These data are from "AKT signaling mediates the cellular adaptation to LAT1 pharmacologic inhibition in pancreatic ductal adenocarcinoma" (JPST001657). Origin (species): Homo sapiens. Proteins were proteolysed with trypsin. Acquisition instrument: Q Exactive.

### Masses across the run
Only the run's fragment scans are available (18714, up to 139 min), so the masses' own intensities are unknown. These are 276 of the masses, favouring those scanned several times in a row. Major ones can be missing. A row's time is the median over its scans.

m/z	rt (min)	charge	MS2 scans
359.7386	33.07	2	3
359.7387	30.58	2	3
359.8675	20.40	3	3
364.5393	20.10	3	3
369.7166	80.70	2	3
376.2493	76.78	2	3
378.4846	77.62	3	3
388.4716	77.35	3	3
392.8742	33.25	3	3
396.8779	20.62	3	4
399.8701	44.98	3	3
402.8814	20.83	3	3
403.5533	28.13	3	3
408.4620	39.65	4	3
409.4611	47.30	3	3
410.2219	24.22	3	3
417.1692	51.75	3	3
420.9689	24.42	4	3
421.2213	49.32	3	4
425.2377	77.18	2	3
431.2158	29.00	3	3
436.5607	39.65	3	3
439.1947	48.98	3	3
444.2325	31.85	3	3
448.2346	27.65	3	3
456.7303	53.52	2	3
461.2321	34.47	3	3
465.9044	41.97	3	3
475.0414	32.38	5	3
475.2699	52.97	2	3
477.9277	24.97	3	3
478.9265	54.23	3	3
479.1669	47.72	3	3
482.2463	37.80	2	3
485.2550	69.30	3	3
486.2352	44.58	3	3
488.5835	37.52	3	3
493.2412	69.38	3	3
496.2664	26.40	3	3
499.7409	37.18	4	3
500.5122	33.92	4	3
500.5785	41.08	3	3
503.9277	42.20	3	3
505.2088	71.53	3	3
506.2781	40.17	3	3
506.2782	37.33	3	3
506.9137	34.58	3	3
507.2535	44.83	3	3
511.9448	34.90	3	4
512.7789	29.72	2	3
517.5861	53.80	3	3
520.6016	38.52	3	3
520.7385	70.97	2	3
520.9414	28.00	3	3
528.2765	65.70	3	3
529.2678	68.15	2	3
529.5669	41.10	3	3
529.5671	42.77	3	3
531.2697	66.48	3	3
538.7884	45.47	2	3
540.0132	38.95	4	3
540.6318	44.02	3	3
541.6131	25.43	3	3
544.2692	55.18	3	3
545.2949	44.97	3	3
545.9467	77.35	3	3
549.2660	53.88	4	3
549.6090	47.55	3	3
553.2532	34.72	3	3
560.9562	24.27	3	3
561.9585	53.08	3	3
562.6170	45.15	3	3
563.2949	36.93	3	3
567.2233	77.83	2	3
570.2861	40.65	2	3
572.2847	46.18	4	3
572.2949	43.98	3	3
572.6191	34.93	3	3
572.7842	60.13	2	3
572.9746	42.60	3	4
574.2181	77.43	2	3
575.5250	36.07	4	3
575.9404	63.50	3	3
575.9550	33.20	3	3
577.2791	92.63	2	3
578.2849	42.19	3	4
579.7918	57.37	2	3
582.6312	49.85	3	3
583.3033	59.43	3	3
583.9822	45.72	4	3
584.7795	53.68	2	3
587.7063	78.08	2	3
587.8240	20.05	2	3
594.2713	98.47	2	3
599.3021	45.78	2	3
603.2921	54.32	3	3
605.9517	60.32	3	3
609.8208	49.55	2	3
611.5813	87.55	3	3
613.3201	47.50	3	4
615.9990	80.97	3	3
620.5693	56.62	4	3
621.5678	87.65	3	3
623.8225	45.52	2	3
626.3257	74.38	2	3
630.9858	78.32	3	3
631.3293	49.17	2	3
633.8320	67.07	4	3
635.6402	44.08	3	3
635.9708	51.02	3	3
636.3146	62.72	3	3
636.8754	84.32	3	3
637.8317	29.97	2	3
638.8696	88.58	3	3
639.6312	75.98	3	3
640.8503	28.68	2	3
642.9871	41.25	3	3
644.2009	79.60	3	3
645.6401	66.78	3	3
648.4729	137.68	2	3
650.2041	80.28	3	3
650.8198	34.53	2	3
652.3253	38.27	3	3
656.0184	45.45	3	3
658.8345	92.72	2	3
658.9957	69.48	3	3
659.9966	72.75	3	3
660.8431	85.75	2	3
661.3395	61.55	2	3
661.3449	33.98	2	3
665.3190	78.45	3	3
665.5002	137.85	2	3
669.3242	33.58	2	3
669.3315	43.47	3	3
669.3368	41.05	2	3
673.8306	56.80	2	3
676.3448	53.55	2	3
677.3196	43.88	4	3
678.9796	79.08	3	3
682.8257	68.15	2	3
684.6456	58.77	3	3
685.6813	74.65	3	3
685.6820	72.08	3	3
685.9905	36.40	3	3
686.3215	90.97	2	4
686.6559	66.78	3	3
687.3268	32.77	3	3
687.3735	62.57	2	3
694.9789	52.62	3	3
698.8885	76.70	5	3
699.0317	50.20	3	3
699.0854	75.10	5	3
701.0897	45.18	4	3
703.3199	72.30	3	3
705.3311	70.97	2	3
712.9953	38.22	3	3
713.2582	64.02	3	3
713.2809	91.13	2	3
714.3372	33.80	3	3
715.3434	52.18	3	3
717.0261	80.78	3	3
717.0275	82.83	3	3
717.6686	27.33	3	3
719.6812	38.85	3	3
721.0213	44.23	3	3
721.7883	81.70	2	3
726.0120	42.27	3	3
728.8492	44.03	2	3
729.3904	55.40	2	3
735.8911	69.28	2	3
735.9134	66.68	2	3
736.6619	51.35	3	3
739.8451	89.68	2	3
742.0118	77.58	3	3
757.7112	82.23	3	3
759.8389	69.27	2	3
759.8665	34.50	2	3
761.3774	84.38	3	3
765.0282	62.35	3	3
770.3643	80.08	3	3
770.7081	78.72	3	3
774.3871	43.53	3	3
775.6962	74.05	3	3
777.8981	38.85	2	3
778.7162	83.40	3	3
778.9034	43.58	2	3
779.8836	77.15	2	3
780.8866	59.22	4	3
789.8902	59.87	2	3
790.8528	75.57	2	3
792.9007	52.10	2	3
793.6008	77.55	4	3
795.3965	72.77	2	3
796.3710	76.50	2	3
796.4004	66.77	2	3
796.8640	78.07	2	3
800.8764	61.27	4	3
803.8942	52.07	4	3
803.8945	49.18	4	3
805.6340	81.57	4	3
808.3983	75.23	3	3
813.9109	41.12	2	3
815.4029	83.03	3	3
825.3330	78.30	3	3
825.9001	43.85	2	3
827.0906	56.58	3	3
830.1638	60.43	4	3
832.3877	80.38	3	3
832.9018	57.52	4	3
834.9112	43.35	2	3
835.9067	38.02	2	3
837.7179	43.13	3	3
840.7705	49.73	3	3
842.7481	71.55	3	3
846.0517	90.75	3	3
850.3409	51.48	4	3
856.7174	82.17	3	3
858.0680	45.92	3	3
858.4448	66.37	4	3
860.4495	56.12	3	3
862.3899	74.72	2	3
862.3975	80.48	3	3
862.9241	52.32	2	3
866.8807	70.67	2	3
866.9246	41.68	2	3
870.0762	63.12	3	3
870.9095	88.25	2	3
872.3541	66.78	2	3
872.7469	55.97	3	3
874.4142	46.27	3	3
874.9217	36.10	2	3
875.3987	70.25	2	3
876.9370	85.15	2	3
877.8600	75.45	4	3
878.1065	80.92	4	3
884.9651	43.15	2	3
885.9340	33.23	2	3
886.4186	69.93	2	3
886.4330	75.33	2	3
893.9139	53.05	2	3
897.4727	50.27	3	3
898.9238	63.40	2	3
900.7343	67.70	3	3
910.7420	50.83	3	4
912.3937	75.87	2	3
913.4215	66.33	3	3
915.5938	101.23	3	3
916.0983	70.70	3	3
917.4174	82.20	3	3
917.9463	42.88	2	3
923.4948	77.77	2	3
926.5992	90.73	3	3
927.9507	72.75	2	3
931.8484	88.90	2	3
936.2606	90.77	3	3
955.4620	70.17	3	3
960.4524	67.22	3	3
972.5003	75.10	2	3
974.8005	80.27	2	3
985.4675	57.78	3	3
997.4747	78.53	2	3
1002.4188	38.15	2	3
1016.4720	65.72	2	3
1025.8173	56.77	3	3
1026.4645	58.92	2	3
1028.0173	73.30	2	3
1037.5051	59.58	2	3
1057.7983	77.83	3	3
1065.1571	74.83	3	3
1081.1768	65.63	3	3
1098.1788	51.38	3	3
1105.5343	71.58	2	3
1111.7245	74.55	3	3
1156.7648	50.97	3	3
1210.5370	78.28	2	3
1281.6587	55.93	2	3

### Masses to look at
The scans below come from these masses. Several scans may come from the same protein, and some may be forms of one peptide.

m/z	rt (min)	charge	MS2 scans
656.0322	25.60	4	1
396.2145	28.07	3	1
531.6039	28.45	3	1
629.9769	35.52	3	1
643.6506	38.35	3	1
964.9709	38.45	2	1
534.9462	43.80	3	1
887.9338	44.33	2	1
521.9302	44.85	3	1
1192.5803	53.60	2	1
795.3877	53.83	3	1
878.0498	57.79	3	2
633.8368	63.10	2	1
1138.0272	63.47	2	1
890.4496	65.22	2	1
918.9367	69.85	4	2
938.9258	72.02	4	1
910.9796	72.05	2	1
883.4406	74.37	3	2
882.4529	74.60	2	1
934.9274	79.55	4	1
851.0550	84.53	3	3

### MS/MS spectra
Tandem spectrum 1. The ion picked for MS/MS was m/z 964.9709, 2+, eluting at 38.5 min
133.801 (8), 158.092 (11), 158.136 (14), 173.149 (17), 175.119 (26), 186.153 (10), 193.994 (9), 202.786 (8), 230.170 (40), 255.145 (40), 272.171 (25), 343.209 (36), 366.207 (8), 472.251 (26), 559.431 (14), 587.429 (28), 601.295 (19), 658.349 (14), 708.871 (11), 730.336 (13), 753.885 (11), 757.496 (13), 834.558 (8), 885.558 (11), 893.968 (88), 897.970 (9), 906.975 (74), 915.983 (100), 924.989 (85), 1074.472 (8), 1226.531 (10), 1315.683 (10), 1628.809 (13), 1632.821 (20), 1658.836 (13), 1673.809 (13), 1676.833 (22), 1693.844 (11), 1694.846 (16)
Sequences that fit:
1. (+229.16)-K(+229.16)TS(+79.97)QSEEEEAPR (moderate)
2. (+229.16)-K(+229.16)T(+79.97)SQSEEEEAPR (very weak)
Source protein: [F-actin]-monooxygenase MICAL3 (MICAL3, Q7RTP6)
Fragment ions (first sequence): y1-NH3 at 158.092, y1 at 175.119, whole tag at 230.170, y2-NH3 at 255.145, y2 at 272.171, y3 at 343.209, y4 at 472.251, a1 at 559.431, b1 at 587.429, y5 at 601.295, y6 at 730.336, b3-H3PO4 at 757.496, b4-H3PO4 at 885.558, precursor-H3PO4++ at 915.983, y9 at 1074.472

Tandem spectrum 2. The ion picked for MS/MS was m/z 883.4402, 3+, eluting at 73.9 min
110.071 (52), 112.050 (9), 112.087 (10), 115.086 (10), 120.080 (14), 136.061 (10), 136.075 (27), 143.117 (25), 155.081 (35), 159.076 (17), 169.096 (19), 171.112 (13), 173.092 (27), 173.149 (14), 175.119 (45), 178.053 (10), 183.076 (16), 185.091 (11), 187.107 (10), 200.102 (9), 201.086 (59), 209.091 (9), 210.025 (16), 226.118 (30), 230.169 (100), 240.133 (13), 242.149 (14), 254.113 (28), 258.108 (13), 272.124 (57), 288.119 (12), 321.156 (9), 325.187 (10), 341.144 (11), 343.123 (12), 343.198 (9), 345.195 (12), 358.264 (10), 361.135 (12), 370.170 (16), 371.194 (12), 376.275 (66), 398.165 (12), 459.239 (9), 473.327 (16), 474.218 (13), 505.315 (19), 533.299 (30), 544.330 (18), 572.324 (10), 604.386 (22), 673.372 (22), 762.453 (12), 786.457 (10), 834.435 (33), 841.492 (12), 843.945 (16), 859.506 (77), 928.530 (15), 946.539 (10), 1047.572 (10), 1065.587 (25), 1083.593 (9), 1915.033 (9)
Sequences that fit: no peptide assigned

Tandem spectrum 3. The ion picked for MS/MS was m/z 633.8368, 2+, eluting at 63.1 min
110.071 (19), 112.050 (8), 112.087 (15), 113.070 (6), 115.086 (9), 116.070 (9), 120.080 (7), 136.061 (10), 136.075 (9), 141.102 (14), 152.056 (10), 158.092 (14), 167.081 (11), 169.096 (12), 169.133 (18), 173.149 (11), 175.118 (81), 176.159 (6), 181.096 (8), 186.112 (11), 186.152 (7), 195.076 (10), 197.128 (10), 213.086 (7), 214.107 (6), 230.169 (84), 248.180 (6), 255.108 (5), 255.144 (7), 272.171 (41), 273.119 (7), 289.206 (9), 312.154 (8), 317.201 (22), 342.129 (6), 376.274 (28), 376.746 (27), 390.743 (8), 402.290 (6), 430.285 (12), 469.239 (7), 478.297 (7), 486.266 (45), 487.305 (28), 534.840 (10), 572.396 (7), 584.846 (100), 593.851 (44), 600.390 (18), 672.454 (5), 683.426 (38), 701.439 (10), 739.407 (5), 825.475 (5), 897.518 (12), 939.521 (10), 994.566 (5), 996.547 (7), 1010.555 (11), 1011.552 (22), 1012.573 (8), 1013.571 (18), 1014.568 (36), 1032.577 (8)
Sequences that fit:
1. (+229.16)-SLGLT(+79.97)PVDR (very strong)
Source protein: [F-actin]-monooxygenase MICAL3 (MICAL3, Q7RTP6)
Fragment ions: imm. R-NH3 at 112.087, y1-NH3 at 158.092, y1 at 175.118, whole tag at 230.169, y2-NH3 at 273.119, a1 at 289.206, internal-PVD at 312.154, b1 at 317.201, a2 at 402.290, b2 at 430.285, y4-NH3 at 469.239, y4 at 486.266, b3 at 487.305, a4 at 572.396, precursor-H3PO4++ at 584.846, b4 at 600.390, b5-H3PO4 at 683.426, y7-H3PO4 at 739.407, b8-H3PO4 at 994.566

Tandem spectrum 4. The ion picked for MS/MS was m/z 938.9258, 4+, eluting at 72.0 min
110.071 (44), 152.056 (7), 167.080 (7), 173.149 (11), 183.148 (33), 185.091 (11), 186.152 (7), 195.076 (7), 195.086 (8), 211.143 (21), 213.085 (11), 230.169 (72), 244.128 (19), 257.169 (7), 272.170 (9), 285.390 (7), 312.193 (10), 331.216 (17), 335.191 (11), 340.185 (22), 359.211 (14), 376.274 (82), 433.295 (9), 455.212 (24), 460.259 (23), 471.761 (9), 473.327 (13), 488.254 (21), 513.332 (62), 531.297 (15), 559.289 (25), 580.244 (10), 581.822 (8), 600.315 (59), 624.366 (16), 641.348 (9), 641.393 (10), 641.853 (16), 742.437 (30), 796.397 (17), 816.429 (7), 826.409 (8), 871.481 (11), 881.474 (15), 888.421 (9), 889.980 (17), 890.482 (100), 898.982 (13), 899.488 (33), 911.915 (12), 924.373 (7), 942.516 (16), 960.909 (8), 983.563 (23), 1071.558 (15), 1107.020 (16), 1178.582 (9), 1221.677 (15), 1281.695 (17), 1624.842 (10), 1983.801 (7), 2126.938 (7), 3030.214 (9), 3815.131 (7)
Sequences that fit:
1. (+229.16)-TEAS(+79.97)PESM(+15.99)LS(+79.97)PSHGSNPIEDPLEAETQHK(+229.16) (weak)
2. (+229.16)-TEAS(+79.97)PES(+79.97)M(+15.99)LSPSHGSNPIEDPLEAETQHK(+229.16) (very weak)
3. (+229.16)-TEAS(+79.97)PESM(+15.99)LSPS(+79.97)HGSNPIEDPLEAETQHK(+229.16) (very weak)
4. (+229.16)-TEAS(+79.97)PESM(+15.99)LSPSHGS(+79.97)NPIEDPLEAETQHK(+229.16) (very weak)
Source protein: Isoform 2 of Bromodomain-containing protein 8 (BRD8, Q9H0E9-2) (or a close relative)
Fragment ions (first sequence): imm. H at 110.071, whole tag at 230.169, y2++ at 257.169, b1 at 331.216, internal-PIE at 340.185, y1 at 376.274, internal-PIED at 455.212, b2 at 460.259, y6++ at 471.761, y2 at 513.332, b3 at 531.297, internal-PSHGSN at 580.244, b4-H3PO4 at 600.315, y3-NH3 at 624.366, y9++ at 641.348, y3 at 641.393, y4 at 742.437, b6-H3PO4 at 826.409, y5 at 871.481, y6 at 942.516, y7 at 1071.558, y9 at 1281.695

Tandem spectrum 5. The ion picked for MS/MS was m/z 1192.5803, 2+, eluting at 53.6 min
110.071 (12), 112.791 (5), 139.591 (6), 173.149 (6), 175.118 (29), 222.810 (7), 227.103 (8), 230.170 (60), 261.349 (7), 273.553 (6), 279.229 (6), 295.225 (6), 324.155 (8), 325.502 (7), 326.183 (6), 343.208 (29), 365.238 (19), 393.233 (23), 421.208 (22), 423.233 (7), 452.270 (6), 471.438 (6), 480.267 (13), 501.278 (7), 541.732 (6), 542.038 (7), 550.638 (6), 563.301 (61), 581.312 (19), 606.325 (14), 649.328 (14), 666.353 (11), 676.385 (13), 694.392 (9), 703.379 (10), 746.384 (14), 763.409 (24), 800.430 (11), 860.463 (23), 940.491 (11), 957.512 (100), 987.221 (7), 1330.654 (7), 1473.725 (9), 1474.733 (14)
Sequences that fit:
1. (+229.16)-YSTLHT(+79.97)QSAEPPPPPEPAR (weak)
2. (+229.16)-YSTLHTQS(+79.97)AEPPPPPEPAR (very weak)
3. (+229.16)-YST(+79.97)LHTQSAEPPPPPEPAR (very weak)
Source protein: CD99 antigen-like protein 2 (CD99L2, Q8TCZ2)
Fragment ions (first sequence): imm. H at 110.071, y1 at 175.118, internal-EP at 227.103, whole tag at 230.170, internal-EPP at 324.155, y3-NH3 at 326.183, y3 at 343.208, a1 at 365.238, b1 at 393.233, internal-EPPP at 421.208, a2 at 452.270, b2 at 480.267, b3-H2O at 563.301, b3 at 581.312, y6-NH3 at 649.328, y6 at 666.353, b4-H2O at 676.385, b4 at 694.392, y7-NH3 at 746.384, y7 at 763.409, y8 at 860.463, y9-NH3 at 940.491, y9 at 957.512

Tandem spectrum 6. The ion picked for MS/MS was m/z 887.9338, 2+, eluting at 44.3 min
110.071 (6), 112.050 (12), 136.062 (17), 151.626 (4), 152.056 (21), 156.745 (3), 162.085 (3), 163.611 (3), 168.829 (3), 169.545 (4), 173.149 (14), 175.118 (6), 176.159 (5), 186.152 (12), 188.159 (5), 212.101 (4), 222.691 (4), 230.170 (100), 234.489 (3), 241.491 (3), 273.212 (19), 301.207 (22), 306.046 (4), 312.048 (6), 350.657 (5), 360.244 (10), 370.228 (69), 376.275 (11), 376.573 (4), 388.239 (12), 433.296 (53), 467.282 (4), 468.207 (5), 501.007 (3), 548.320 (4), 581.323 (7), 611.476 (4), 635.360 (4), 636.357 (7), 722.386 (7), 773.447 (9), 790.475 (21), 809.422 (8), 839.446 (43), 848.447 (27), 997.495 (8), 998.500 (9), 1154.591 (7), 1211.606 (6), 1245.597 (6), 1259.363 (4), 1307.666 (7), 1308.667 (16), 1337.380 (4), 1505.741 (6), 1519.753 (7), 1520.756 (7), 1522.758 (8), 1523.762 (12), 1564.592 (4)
Sequences that fit:
1. (+229.16)-AS(+79.97)PGGVSTSSSDGK(+229.16) (very strong)
Source protein: Atrophin-1 (ATN1, P54259)
Fragment ions: internal-PGG at 212.101, whole tag at 230.170, a1 at 273.212, b1 at 301.207, b2-H3PO4 at 370.228, y1 at 376.275, y2 at 433.296, b3-H3PO4 at 467.282, b2 at 468.207, y3 at 548.320, b5-H3PO4 at 581.323, y4 at 635.360, y5 at 722.386, y6 at 809.422, y8 at 997.495, y8 iso1 at 998.500, y12 at 1307.666

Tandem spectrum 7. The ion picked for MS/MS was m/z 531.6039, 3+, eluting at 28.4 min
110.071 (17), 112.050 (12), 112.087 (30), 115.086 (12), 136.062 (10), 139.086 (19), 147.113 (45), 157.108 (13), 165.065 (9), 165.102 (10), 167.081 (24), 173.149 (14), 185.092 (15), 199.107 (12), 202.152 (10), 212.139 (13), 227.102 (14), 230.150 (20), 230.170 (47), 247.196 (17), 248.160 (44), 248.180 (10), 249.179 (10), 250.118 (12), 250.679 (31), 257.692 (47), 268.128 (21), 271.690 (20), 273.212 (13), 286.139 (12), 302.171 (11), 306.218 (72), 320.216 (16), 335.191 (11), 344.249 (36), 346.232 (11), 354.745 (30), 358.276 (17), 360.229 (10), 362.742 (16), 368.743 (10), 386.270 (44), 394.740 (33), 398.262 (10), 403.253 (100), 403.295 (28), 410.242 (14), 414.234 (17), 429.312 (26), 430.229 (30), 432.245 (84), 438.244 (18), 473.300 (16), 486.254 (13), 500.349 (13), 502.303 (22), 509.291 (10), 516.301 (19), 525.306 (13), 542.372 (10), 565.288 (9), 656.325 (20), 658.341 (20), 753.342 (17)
Sequences that fit: no peptide assigned

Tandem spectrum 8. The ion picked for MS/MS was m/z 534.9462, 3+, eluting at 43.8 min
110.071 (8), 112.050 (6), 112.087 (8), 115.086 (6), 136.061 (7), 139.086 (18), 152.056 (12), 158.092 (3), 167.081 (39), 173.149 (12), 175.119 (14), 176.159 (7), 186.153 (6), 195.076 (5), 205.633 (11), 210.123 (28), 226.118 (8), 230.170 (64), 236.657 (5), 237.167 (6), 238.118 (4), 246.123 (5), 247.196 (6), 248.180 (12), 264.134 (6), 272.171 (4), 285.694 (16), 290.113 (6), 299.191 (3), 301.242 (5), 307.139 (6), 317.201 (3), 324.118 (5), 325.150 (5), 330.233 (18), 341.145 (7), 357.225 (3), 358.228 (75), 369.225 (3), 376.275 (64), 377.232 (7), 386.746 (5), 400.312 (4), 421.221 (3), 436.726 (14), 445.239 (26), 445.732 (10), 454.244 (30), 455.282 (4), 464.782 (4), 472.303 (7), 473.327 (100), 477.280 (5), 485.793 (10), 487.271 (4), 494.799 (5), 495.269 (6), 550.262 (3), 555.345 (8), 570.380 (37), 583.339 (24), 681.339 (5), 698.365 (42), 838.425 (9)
Sequences that fit:
1. (+229.16)-QPQDAS(+79.97)PPPK(+229.16) (very strong)
Source protein: Dynamin-binding protein (DNMBP, Q6XZF7)
Fragment ions: internal-PQ at 226.118, whole tag at 230.170, y2++ at 237.167, y3++ at 285.694, a1 at 330.233, internal-PQD at 341.145, b1 at 358.228, y1 at 376.275, b2 at 455.282, y2 at 473.327, a3 at 555.345, y3 at 570.380, b3 at 583.339, b4-NH3 at 681.339, b4 at 698.365, b6-H3PO4 at 838.425

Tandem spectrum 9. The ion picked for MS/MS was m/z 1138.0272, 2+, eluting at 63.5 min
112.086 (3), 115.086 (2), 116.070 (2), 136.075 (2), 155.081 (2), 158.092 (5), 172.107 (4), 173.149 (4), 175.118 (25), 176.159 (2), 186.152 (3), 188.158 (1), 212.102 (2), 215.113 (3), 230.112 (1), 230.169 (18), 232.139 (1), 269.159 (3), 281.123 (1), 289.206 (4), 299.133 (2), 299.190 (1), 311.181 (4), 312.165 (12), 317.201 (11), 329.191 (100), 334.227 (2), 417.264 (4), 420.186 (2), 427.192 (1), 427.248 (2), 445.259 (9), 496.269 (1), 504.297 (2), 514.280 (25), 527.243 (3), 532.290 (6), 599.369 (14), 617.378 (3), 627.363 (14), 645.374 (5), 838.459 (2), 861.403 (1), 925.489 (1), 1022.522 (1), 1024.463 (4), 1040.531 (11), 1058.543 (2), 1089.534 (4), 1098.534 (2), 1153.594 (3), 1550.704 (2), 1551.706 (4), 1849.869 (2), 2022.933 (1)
Sequences that fit:
1. (+229.16)-SQSLPNS(+79.97)LDYTQTSDPGR (moderate)
2. (+229.16)-SQS(+79.97)LPNSLDYTQTSDPGR (very weak)
Source protein: Regulator of microtubule dynamics protein 3 (RMDN3, Q96TC7)
Fragment ions (first sequence): imm. R-NH3 at 112.086, imm. Y at 136.075, internal-PG at 155.081, y1-NH3 at 158.092, y1 at 175.118, internal-PN at 212.102, y2-NH3 at 215.113, internal-TQ at 230.112, whole tag at 230.169, y2 at 232.139, a1 at 289.206, y3-H2O at 311.181, y3-NH3 at 312.165, b1 at 317.201, y3 at 329.191, a2 at 417.264, y4-NH3 at 427.192, b2-H2O at 427.248, b2 at 445.259, a3 at 504.297, b3-H2O at 514.280, b3 at 532.290, a4 at 617.378, b4-H2O at 627.363, b4 at 645.374, b6-H2O at 838.459, y8 at 861.403, b7-H3PO4 at 925.489, y9 at 1024.463, b9-H3PO4 at 1153.594

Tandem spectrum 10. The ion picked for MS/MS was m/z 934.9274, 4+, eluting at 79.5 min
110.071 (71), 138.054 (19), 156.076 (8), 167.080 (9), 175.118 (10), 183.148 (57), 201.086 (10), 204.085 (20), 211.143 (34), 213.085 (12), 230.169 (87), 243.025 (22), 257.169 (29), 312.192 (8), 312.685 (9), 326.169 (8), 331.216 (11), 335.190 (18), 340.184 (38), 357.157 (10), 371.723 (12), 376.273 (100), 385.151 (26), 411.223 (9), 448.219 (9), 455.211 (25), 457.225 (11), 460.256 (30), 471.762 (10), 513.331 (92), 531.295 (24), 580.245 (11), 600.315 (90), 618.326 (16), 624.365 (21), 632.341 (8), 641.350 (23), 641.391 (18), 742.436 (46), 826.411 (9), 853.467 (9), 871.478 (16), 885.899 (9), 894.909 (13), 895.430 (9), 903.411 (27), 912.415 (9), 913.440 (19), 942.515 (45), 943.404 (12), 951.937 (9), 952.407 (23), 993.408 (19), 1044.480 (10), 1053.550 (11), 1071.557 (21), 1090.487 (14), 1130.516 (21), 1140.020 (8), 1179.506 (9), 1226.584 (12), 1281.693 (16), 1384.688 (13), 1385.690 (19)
Sequences that fit:
1. (+229.16)-TEAS(+79.97)PESMLS(+79.97)PSHGSNPIEDPLEAETQHK(+229.16) (moderate)
2. (+229.16)-TEASPES(+79.97)MLS(+79.97)PSHGSNPIEDPLEAETQHK(+229.16) (very weak)
3. (+229.16)-TEAS(+79.97)PESMLSPS(+79.97)HGSNPIEDPLEAETQHK(+229.16) (very weak)
4. (+229.16)-TEAS(+79.97)PESMLSPSHGS(+79.97)NPIEDPLEAETQHK(+229.16) (very weak)
Source protein: Isoform 2 of Bromodomain-containing protein 8 (BRD8, Q9H0E9-2) (or a close relative)
Fragment ions (first sequence): imm. H at 110.071, internal-PI-CO at 183.148, internal-EA at 201.086, internal-PI at 211.143, internal-DP at 213.085, whole tag at 230.169, y2++ at 257.169, y3-NH3++ at 312.685, internal-DPL at 326.169, b1 at 331.216, internal-PIE at 340.184, y4++ at 371.723, y1 at 376.273, internal-PLEA at 411.223, internal-PIED at 455.211, b2 at 460.256, y6++ at 471.762, y2 at 513.331, b3 at 531.295, internal-PSHGSN at 580.245, b4-H3PO4 at 600.315, y3-NH3 at 624.365, y9-H2O++ at 632.341, y9++ at 641.350, y3 at 641.391, y4 at 742.436, b6-H3PO4 at 826.411, y5-H2O at 853.467, y5 at 871.478, b7-H3PO4 at 913.440, y6 at 942.515, b16-H3PO4++ at 952.407, b7-H2O at 993.408, b8-H3PO4 at 1044.480, y7-H2O at 1053.550, y7 at 1071.557, b20-H3PO4++ at 1179.506, y9 at 1281.693

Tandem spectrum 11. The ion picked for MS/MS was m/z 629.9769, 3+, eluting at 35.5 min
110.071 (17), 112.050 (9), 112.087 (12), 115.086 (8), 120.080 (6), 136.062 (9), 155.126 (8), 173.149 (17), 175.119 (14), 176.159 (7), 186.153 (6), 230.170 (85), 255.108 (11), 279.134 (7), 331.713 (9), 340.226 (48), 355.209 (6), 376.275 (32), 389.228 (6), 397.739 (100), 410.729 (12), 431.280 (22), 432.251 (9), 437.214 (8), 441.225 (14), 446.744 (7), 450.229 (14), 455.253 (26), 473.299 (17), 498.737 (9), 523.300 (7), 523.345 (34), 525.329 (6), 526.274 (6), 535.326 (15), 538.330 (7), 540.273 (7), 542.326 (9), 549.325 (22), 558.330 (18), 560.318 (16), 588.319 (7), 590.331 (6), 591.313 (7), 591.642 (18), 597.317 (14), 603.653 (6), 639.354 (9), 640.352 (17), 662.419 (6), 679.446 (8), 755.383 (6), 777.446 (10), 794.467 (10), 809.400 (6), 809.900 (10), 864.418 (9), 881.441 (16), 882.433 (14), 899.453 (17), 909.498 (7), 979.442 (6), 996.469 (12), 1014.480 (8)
Sequences that fit:
1. (+229.16)-SRSHS(+79.97)DN(+0.98)DRFK(+229.16) (moderate)
Source protein: Serine/arginine-rich splicing factor 10 (SRSF10, O75494), if the peptide is right
Fragment ions: imm. H at 110.071, imm. R-NH3 at 112.087, imm. F at 120.080, whole tag at 230.170, y3-NH3++ at 331.713, y3++ at 340.226, y1 at 376.275, y4-NH3++ at 389.228, y4++ at 397.739, b6-H3PO4++ at 441.225, y5-NH3++ at 446.744, y5++ at 455.253, b2 at 473.299, b7-H3PO4++ at 498.737, y2 at 523.345, b3-H2O at 542.326, precursor-H3PO4+++ at 597.317, y3-NH3 at 662.419, y3 at 679.446, y4-NH3 at 777.446, y4 at 794.467, b6-H3PO4 at 881.441, y5 at 909.498, b7-H3PO4 at 996.469

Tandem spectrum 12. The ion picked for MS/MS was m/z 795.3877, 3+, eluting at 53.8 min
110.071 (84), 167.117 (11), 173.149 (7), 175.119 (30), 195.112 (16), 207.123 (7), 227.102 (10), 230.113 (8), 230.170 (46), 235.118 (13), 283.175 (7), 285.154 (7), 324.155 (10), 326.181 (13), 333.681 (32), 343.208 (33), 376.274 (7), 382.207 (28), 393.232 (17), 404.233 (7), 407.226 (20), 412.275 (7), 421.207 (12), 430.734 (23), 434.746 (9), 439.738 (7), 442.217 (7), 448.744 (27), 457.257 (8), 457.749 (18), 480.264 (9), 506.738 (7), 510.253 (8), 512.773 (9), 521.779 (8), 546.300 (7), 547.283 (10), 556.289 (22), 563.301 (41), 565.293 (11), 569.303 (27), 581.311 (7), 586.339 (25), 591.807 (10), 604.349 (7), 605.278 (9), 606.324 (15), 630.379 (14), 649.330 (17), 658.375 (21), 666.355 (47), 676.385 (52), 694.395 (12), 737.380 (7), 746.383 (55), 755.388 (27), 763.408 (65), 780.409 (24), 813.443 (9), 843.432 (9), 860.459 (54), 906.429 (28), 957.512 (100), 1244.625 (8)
Sequences that fit:
1. (+229.16)-YSTLHT(+79.97)QSAEPPPPPEPAR (moderate)
2. (+229.16)-YST(+79.97)LHTQSAEPPPPPEPAR (very weak)
Source protein: CD99 antigen-like protein 2 (CD99L2, Q8TCZ2)
Fragment ions (first sequence): imm. H at 110.071, internal-PP-CO at 167.117, y1 at 175.119, internal-PP at 195.112, internal-EP at 227.102, whole tag at 230.170, y5++ at 285.154, internal-EPP at 324.155, y3-NH3 at 326.181, y6++ at 333.681, y3 at 343.208, y7++ at 382.207, b1 at 393.232, b5-H2O++ at 407.226, internal-EPPP at 421.207, y8++ at 430.734, b6-H3PO4++ at 457.749, b2 at 480.264, b6++ at 506.738, b7-H3PO4++ at 521.779, b3-H2O at 563.301, b8-H3PO4++ at 565.293, y5 at 569.303, b3 at 581.311, b8-H2O++ at 605.278, y6-NH3 at 649.330, y6 at 666.355, b4-H2O at 676.385, b4 at 694.395, y7-NH3 at 746.383, y7 at 763.408, b5-H2O at 813.443, y8-NH3 at 843.432, y8 at 860.459, y9 at 957.512, y12 at 1244.625

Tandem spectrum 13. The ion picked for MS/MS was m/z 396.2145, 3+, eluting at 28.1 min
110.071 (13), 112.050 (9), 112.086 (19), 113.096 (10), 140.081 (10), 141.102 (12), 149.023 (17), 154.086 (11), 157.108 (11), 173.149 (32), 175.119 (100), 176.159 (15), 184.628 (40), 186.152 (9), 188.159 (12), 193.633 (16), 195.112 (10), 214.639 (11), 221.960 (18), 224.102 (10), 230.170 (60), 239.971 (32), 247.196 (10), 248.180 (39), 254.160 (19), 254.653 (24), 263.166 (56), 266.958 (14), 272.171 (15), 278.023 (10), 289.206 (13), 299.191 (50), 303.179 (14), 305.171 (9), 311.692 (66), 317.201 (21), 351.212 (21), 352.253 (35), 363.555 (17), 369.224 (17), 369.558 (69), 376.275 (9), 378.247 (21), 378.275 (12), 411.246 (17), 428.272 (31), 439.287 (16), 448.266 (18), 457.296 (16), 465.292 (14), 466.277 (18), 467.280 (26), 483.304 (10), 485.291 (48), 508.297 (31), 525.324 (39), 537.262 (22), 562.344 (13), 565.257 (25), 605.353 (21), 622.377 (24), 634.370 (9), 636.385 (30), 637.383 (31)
Sequences that fit:
1. (+229.16)-S(+79.97)PAPRPPR (very strong)
Source protein: Matrix metalloproteinase-14 (MMP14, P50281)
Fragment ions: imm. R-NH3 at 112.086, y1-H2O at 157.108, y1 at 175.119, whole tag at 230.170, y2-H2O at 254.160, y4-NH3++ at 254.653, y4++ at 263.166, y2 at 272.171, y5-NH3++ at 303.179, y5++ at 311.692, y3-H2O at 351.212, precursor-H3PO4+++ at 363.555, y3 at 369.224, internal-PRPP at 448.266, b3-H3PO4 at 467.280, y4-NH3 at 508.297, y4 at 525.324, a3 at 537.262, b3 at 565.257, y5-NH3 at 605.353, y5 at 622.377

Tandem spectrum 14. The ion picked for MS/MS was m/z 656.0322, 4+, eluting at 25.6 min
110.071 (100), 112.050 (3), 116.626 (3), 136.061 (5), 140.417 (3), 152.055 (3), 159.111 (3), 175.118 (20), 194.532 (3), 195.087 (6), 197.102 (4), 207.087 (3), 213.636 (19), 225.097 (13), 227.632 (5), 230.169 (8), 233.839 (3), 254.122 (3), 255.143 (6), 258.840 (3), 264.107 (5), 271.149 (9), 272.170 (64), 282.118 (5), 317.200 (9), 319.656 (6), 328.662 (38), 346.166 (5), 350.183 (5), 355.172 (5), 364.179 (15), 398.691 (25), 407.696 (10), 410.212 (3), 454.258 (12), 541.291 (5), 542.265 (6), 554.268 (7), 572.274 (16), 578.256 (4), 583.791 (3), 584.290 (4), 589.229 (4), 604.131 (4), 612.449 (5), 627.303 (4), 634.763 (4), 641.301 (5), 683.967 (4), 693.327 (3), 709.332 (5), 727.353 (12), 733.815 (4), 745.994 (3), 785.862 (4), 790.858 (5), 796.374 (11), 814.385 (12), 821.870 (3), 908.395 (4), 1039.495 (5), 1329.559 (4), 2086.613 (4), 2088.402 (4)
Sequences that fit:
1. (+229.16)-SHSDASVGSHSSTESEHGSSS(+79.97)PR (strong)
2. (+229.16)-SHSDASVGSHSSTESEHGS(+79.97)SSPR (very weak)
3. (+229.16)-SHSDASVGSHSSTESEHGSS(+79.97)SPR (very weak)
Source protein: Dynamin-binding protein (DNMBP, Q6XZF7)
Fragment ions (first sequence): imm. H at 110.071, y1 at 175.118, internal-HG at 195.087, internal-HS-CO at 197.102, internal-HS-H2O at 207.087, internal-HS at 225.097, b2++ at 227.632, whole tag at 230.169, y2-NH3 at 255.143, internal-GSH-H2O at 264.107, b3++ at 271.149, y2 at 272.170, internal-GSH at 282.118, b1 at 317.200, b4-H2O++ at 319.656, b4++ at 328.662, b5-H2O++ at 355.172, b5++ at 364.179, b6-H2O++ at 398.691, b6++ at 407.696, b2 at 454.258, b3 at 541.291, y6-H3PO4 at 572.274, y11-H3PO4++ at 578.256, b11++ at 641.301, y7-H3PO4 at 709.332, b5 at 727.353, y14-H3PO4++ at 733.815, b14-H2O++ at 790.858, b6-H2O at 796.374, b6 at 814.385, b9-H2O at 1039.495, y13-H3PO4 at 1329.559

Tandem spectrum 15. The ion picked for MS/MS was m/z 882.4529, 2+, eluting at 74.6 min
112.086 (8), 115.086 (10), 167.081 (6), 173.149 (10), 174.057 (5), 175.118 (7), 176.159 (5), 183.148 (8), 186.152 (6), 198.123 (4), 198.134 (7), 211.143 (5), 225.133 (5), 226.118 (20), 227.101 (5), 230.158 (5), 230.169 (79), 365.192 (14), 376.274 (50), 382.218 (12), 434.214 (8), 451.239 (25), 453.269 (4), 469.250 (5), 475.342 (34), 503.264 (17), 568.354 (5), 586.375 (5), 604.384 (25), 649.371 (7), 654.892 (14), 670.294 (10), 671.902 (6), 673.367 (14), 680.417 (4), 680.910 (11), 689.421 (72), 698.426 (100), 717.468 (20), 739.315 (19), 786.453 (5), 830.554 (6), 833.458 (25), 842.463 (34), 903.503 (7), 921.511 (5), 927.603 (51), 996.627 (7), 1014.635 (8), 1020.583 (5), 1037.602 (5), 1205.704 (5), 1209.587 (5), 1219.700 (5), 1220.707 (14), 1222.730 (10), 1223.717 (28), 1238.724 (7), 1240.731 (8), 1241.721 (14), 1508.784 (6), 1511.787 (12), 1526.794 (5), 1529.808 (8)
Sequences that fit:
1. (+42.01)-MDPQRS(+79.97)PLLEVK(+229.16) (very strong)
Source protein: Kinesin-like protein KIFC1 (KIFC1, Q9BW19)
Fragment ions: imm. R-NH3 at 112.086, b1 at 174.057, whole tag at 230.169, y1 at 376.274, internal-PQR at 382.218, internal-PLLE at 453.269, y2 at 475.342, y3-H2O at 586.375, y3 at 604.384, b5 at 670.294, y10-H3PO4++ at 689.421, y4 at 717.468, b6-H3PO4 at 739.315, y5 at 830.554, precursor-H3PO4++ at 833.458, y6 at 927.603, y7-H3PO4 at 996.627

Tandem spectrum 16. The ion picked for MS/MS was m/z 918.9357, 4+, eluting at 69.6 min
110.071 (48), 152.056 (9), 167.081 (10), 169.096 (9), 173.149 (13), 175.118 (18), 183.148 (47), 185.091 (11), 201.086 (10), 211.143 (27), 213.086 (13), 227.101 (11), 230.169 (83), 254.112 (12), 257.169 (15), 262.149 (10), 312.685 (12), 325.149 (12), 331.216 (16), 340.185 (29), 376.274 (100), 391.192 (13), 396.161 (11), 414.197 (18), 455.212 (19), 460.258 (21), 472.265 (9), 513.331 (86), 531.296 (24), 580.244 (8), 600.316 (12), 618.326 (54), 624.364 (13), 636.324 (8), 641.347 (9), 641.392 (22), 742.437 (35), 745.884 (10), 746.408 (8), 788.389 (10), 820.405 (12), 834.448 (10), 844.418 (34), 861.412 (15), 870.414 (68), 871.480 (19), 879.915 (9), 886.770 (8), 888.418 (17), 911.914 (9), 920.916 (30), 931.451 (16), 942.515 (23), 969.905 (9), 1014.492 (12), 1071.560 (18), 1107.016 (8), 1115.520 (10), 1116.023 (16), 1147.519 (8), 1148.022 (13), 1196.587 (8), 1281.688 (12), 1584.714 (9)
Sequences that fit:
1. (+229.16)-TEASPESM(+15.99)LS(+79.97)PSHGSNPIEDPLEAETQHK(+229.16) (moderate)
2. (+229.16)-TEASPESM(+15.99)LSPS(+79.97)HGSNPIEDPLEAETQHK(+229.16) (very weak)
3. (+229.16)-TEASPESM(+15.99)LSPSHGS(+79.97)NPIEDPLEAETQHK(+229.16) (very weak)
Source protein: Isoform 2 of Bromodomain-containing protein 8 (BRD8, Q9H0E9-2) (or a close relative)
Fragment ions (first sequence): imm. H at 110.071, internal-SP-H2O at 167.081, internal-PI-CO at 183.148, internal-SP at 185.091, internal-EA at 201.086, internal-PI at 211.143, internal-DP at 213.086, internal-PE at 227.101, whole tag at 230.169, y2++ at 257.169, y3-NH3++ at 312.685, b1 at 331.216, internal-PIE at 340.185, y1 at 376.274, internal-HGSN at 396.161, internal-PIED at 455.212, b2 at 460.258, y2 at 513.331, b3 at 531.296, internal-PSHGSN at 580.244, b4-H2O at 600.316, b4 at 618.326, y3-NH3 at 624.364, y9++ at 641.347, y3 at 641.392, y4 at 742.437, b6 at 844.418, y5 at 871.480, b7 at 931.451, y6 at 942.515, b8-CH4SO at 1014.492, y7 at 1071.560, b20-H3PO4++ at 1147.519, b20-H3PO4++ iso1 at 1148.022, y9 at 1281.688

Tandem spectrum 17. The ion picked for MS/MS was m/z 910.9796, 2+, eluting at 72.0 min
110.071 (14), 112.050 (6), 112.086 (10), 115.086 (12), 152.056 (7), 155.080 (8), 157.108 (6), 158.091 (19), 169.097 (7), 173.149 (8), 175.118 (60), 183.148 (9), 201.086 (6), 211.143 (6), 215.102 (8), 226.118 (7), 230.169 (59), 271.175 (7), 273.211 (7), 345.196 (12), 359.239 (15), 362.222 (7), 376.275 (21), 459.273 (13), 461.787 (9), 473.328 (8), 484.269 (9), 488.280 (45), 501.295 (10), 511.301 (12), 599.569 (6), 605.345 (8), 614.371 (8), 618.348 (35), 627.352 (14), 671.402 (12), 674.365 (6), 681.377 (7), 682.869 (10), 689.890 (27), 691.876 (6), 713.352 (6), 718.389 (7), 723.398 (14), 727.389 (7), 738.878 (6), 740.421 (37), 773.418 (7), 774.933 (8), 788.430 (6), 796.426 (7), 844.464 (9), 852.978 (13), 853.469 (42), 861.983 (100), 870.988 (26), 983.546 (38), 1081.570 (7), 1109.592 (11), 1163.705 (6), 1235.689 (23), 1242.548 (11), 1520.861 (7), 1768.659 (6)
Sequences that fit:
1. (+229.16)-DRLGS(+79.97)PLAVDEALR (very strong)
Source protein: [F-actin]-monooxygenase MICAL3 (MICAL3, Q7RTP6)
Fragment ions: imm. R-NH3 at 112.086, y1-H2O at 157.108, y1-NH3 at 158.091, y1 at 175.118, internal-PL-CO at 183.148, internal-EA at 201.086, internal-PL at 211.143, internal-VD at 215.102, whole tag at 230.169, y2-NH3 at 271.175, b1 at 345.196, y3 at 359.239, b2-NH3 at 484.269, y4 at 488.280, b2 at 501.295, b8-H3PO4++ at 511.301, b10-H3PO4++ at 618.348, b4 at 671.402, b11-H3PO4++ at 682.869, y13-H3PO4++ at 689.890, b12-H3PO4++ at 718.389, y13++ at 738.878, b5-H3PO4 at 740.421, y7 at 773.418, b13-H3PO4++ at 774.933, precursor-H3PO4++ at 861.983, y9 at 983.546, y11-H3PO4 at 1109.592, b10-H3PO4 at 1235.689

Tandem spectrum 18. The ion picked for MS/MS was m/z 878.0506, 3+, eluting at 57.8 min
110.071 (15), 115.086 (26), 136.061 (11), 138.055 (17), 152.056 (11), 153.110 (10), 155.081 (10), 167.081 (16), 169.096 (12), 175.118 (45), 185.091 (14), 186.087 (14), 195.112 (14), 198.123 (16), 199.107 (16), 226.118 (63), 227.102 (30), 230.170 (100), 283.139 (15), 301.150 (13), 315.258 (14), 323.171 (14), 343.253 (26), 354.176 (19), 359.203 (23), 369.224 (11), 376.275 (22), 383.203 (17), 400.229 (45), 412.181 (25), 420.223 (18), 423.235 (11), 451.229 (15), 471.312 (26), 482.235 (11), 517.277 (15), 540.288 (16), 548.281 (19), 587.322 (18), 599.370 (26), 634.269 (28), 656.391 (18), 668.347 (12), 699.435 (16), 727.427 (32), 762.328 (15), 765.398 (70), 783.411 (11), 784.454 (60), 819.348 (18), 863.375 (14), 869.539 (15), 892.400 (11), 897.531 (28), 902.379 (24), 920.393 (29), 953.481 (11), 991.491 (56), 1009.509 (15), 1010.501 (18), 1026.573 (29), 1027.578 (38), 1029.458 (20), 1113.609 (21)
Sequences that fit:
1. (+229.16)-EC(+57.02)DQGTLSASLNPS(+79.97)NSESSPSR (very weak)
2. (+229.16)-EC(+57.02)DQGTLSASLNPSNSESS(+79.97)PSR (very weak)
3. (+229.16)-EC(+57.02)DQGTLS(+79.97)ASLNPSNSESSPSR (very weak)
4. (+229.16)-EC(+57.02)DQGTLSASLNPSNS(+79.97)ESSPSR (very weak)
Source protein: Dynamin-binding protein (DNMBP, Q6XZF7), if the peptide is right
Fragment ions (first sequence): y1 at 175.118, whole tag at 230.170, y3 at 359.203, b3 at 634.269, b4 at 762.328, b5 at 819.348, y8 at 863.375, a6 at 892.400, b6-H2O at 902.379, b6 at 920.393, y10-H3PO4 at 1029.458

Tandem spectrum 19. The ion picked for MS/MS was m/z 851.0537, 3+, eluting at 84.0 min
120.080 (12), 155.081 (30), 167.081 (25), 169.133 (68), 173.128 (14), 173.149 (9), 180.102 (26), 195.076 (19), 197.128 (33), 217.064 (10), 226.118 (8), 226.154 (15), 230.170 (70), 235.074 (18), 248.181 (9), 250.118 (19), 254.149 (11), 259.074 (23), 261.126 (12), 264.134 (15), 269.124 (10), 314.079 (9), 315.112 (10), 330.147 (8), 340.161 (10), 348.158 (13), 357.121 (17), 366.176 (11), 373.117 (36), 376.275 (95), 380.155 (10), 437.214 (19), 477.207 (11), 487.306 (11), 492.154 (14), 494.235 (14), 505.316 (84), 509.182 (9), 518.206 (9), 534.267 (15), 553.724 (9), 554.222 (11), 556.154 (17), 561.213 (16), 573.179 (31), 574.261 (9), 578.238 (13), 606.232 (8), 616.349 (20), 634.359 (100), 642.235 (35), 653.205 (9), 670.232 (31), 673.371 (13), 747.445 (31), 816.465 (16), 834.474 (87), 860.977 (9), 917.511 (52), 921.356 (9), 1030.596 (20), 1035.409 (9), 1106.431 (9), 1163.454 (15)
Sequences that fit:
1. (+229.16)-MAGNEY(+79.97)MGFSNATFQSEK(+229.16) with an M+1 precursor (weak)
2. (+229.16)-MAGNEY(+79.97)MGFSN(+0.98)ATFQSEK(+229.16) (very weak)
Source protein: Glutaminase liver isoform, mitochondrial (GLS2, Q9UI32), if the peptide is right
Fragment ions (first sequence): imm. F at 120.080, whole tag at 230.170, y1 at 376.275, y2-H2O at 487.306, y2 at 505.316, b7 at 1106.431, b8 at 1163.454

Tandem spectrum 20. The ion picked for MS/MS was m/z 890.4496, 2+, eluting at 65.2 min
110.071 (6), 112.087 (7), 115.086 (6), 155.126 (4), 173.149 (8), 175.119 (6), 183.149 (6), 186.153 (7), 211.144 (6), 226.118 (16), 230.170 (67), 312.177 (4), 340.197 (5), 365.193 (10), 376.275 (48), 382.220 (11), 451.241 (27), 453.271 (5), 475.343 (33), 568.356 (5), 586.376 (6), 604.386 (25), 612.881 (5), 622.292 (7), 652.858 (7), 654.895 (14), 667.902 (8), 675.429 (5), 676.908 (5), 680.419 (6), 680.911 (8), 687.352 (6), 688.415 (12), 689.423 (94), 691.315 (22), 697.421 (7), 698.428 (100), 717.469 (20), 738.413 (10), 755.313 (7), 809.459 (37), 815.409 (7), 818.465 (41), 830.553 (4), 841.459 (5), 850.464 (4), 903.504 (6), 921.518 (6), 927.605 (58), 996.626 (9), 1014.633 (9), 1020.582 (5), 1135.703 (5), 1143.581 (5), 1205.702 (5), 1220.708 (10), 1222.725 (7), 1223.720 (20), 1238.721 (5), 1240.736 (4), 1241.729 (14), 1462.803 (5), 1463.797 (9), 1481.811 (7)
Relative to scan 15, this peptide measures about 15.99 Da heavier. Shared peaks include scan 15's y1, y2, y3, y4, y5 and y6.
Sequences that fit:
1. (+42.01)-M(+15.99)DPQRS(+79.97)PLLEVK(+229.16) (very strong)
Source protein: Kinesin-like protein KIFC1 (KIFC1, Q9BW19)
Fragment ions: imm. R-NH3 at 112.087, whole tag at 230.170, y1 at 376.275, internal-PQR at 382.220, internal-PLLE at 453.271, y2 at 475.343, y3-H2O at 586.376, y3 at 604.386, b5-CH4SO at 622.292, y10-H3PO4++ at 689.423, y4 at 717.469, y10++ at 738.413, b6-H3PO4 at 755.313, y5 at 830.553, precursor-H3PO4++ at 841.459, y6 at 927.605, y7-H3PO4 at 996.626

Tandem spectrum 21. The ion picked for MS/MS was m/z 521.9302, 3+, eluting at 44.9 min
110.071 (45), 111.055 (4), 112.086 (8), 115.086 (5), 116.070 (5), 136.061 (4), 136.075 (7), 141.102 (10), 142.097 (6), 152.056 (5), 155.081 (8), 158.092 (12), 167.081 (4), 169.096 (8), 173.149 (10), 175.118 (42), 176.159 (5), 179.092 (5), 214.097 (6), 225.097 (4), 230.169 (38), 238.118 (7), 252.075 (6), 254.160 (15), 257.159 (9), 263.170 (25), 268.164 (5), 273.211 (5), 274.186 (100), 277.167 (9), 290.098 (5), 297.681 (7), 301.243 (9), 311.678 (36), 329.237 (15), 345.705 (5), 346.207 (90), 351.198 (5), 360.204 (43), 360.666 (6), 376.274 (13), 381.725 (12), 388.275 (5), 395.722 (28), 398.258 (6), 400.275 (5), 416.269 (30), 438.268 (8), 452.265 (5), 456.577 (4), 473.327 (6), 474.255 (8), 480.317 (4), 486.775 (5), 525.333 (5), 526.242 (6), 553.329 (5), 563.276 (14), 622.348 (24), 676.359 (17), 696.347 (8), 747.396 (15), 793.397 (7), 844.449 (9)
Sequences that fit:
1. (+229.16)-VSHS(+79.97)PALSSDVR (very strong)
Source protein: AT-rich interactive domain-containing protein 2 (ARID2, Q68CP9)
Fragment ions: imm. H at 110.071, imm. R-NH3 at 112.086, internal-PA-CO at 141.102, y1-NH3 at 158.092, internal-PA at 169.096, y1 at 175.118, internal-SH at 225.097, whole tag at 230.169, y2-NH3 at 257.159, b3-H2O++ at 268.164, y2 at 274.186, b3++ at 277.167, internal-SSD at 290.098, a1 at 301.243, b4-H3PO4++ at 311.678, b1 at 329.237, b5-H3PO4++ at 360.204, b4++ at 360.666, a2 at 388.275, b6-H3PO4++ at 395.722, b2-H2O at 398.258, b2 at 416.269, b7-H3PO4++ at 452.265, a3 at 525.333, b3 at 553.329, y5 at 563.276, b4-H3PO4 at 622.348, y6 at 676.359, y7 at 747.396, y8 at 844.449

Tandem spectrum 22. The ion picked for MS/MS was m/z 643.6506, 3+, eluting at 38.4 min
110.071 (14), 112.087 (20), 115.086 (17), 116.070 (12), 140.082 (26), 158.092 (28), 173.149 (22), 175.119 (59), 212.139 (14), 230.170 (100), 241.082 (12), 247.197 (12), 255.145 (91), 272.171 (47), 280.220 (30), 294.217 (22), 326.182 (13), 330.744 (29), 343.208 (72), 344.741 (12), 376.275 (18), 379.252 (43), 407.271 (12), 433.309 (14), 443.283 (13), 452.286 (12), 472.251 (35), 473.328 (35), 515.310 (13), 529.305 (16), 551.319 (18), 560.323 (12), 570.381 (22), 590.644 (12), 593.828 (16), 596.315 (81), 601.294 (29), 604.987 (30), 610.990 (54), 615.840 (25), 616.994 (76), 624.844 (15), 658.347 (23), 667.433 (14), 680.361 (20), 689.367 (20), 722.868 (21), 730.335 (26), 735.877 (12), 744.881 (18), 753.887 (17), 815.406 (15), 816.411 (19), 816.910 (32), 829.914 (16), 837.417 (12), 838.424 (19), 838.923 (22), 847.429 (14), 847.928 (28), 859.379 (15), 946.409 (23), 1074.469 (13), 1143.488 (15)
Sequences that fit:
1. (+229.16)-K(+229.16)TS(+79.97)QSEEEEAPR (very strong)
Source protein: [F-actin]-monooxygenase MICAL3 (MICAL3, Q7RTP6)
Fragment ions: imm. R-NH3 at 112.087, y1-NH3 at 158.092, y1 at 175.119, whole tag at 230.170, y2-NH3 at 255.145, y2 at 272.171, b1++ at 294.217, y3-NH3 at 326.182, y3 at 343.208, b2++ at 344.741, b3-H3PO4++ at 379.252, b4-H3PO4++ at 443.283, y4 at 472.251, b6-H3PO4++ at 551.319, y5 at 601.294, precursor-H3PO4+++ at 610.990, b7-H3PO4++ at 615.840, b8-H3PO4++ at 680.361, y6 at 730.335, b9-H3PO4++ at 744.881, y7 at 859.379, y8 at 946.409, y9 at 1074.469, y10-H3PO4 at 1143.488

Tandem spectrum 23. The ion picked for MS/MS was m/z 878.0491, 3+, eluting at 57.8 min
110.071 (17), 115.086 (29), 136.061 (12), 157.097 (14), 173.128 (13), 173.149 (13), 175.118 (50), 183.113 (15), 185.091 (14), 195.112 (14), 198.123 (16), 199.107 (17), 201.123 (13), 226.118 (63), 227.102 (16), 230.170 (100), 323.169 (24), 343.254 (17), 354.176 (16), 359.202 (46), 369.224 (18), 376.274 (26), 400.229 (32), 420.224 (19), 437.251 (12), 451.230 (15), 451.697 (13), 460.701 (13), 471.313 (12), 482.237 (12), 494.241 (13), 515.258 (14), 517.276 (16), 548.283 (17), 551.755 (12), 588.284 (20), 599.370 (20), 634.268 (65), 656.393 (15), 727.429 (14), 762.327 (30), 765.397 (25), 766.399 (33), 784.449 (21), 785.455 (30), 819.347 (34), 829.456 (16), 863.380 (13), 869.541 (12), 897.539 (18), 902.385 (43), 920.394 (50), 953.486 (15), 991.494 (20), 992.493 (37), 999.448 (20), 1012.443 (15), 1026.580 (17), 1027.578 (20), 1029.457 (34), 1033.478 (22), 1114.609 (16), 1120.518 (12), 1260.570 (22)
Sequences that fit:
1. (+229.16)-EC(+57.02)DQGTLSASLNPSNSESS(+79.97)PSR (moderate)
2. (+229.16)-EC(+57.02)DQGTLSASLNPSNSES(+79.97)SPSR (very weak)
3. (+229.16)-EC(+57.02)DQGTLSASLNPS(+79.97)NSESSPSR (very weak)
Source protein: Dynamin-binding protein (DNMBP, Q6XZF7)
Fragment ions (first sequence): y1 at 175.118, whole tag at 230.170, y3 at 359.202, y5-H3PO4 at 515.258, b3 at 634.268, b4 at 762.327, b5 at 819.347, b6-H2O at 902.385, b6 at 920.394, y10-H3PO4 at 1029.457, b7 at 1033.478, b8 at 1120.518, b10-H2O at 1260.570

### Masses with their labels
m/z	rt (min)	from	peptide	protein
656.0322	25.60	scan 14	(+229.16)-SHSDASVGSHSSTESEHGSSS(+79.97)PR (site uncertain)	DNMBP
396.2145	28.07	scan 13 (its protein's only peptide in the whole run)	(+229.16)-S(+79.97)PAPRPPR	MMP14 (rests on one peptide)
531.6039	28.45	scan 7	no label	-
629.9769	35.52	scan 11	(+229.16)-SRSHS(+79.97)DN(+0.98)DRFK(+229.16) (uncertain)	SRSF10, if the peptide is right
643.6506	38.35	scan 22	(+229.16)-K(+229.16)TS(+79.97)QSEEEEAPR	MICAL3
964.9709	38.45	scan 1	(+229.16)-K(+229.16)TS(+79.97)QSEEEEAPR (site uncertain)	MICAL3
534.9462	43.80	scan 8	(+229.16)-QPQDAS(+79.97)PPPK(+229.16)	DNMBP
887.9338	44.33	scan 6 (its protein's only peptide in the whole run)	(+229.16)-AS(+79.97)PGGVSTSSSDGK(+229.16)	ATN1 (rests on one peptide)
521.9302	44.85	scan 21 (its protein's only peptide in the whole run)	(+229.16)-VSHS(+79.97)PALSSDVR	ARID2 (rests on one peptide)
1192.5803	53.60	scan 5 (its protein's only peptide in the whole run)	(+229.16)-YSTLHT(+79.97)QSAEPPPPPEPAR (site uncertain)	CD99L2 (rests on one peptide)
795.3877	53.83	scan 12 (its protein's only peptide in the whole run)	(+229.16)-YSTLHT(+79.97)QSAEPPPPPEPAR (site uncertain)	CD99L2 (rests on one peptide)
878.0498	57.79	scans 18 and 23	(+229.16)-EC(+57.02)DQGTLSASLNPSNSESS(+79.97)PSR (site uncertain)	DNMBP
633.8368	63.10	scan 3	(+229.16)-SLGLT(+79.97)PVDR	MICAL3
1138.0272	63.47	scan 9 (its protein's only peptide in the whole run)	(+229.16)-SQSLPNS(+79.97)LDYTQTSDPGR (site uncertain)	RMDN3 (rests on one peptide)
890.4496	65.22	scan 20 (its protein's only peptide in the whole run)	(+42.01)-M(+15.99)DPQRS(+79.97)PLLEVK(+229.16)	KIFC1 (rests on one peptide)
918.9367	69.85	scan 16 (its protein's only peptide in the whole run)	(+229.16)-TEASPESM(+15.99)LS(+79.97)PSHGSNPIEDPLEAETQHK(+229.16) (site uncertain)	BRD8 (or a close relative) (rests on one peptide)
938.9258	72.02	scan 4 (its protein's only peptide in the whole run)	(+229.16)-TEAS(+79.97)PESM(+15.99)LS(+79.97)PSHGSNPIEDPLEAETQHK(+229.16) (site uncertain)	BRD8 (or a close relative) (rests on one peptide)
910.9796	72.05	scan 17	(+229.16)-DRLGS(+79.97)PLAVDEALR	MICAL3
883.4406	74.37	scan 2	no label	-
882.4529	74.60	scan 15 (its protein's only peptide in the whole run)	(+42.01)-MDPQRS(+79.97)PLLEVK(+229.16)	KIFC1 (rests on one peptide)
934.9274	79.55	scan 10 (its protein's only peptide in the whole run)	(+229.16)-TEAS(+79.97)PESMLS(+79.97)PSHGSNPIEDPLEAETQHK(+229.16) (site uncertain)	BRD8 (or a close relative) (rests on one peptide)
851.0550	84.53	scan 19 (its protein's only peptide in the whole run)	(+229.16)-MAGNEY(+79.97)MGFSNATFQSEK(+229.16) with an M+1 precursor (only a guess)	GLS2, if the peptide is right (rests on one peptide)

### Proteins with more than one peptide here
- Scans 1, 3, 17 and 22: 3 peptides of [F-actin]-monooxygenase MICAL3 (MICAL3, Q7RTP6). These scans cover residues 683-694, 1306-1319 and 1337-1345 of its 2002 residues.
- Scans 8, 14 and 23: 3 peptides of Dynamin-binding protein (DNMBP, Q6XZF7). These scans cover residues 1351-1373 and 1402-1433 of its 1577 residues. Scan 18 may belong here too.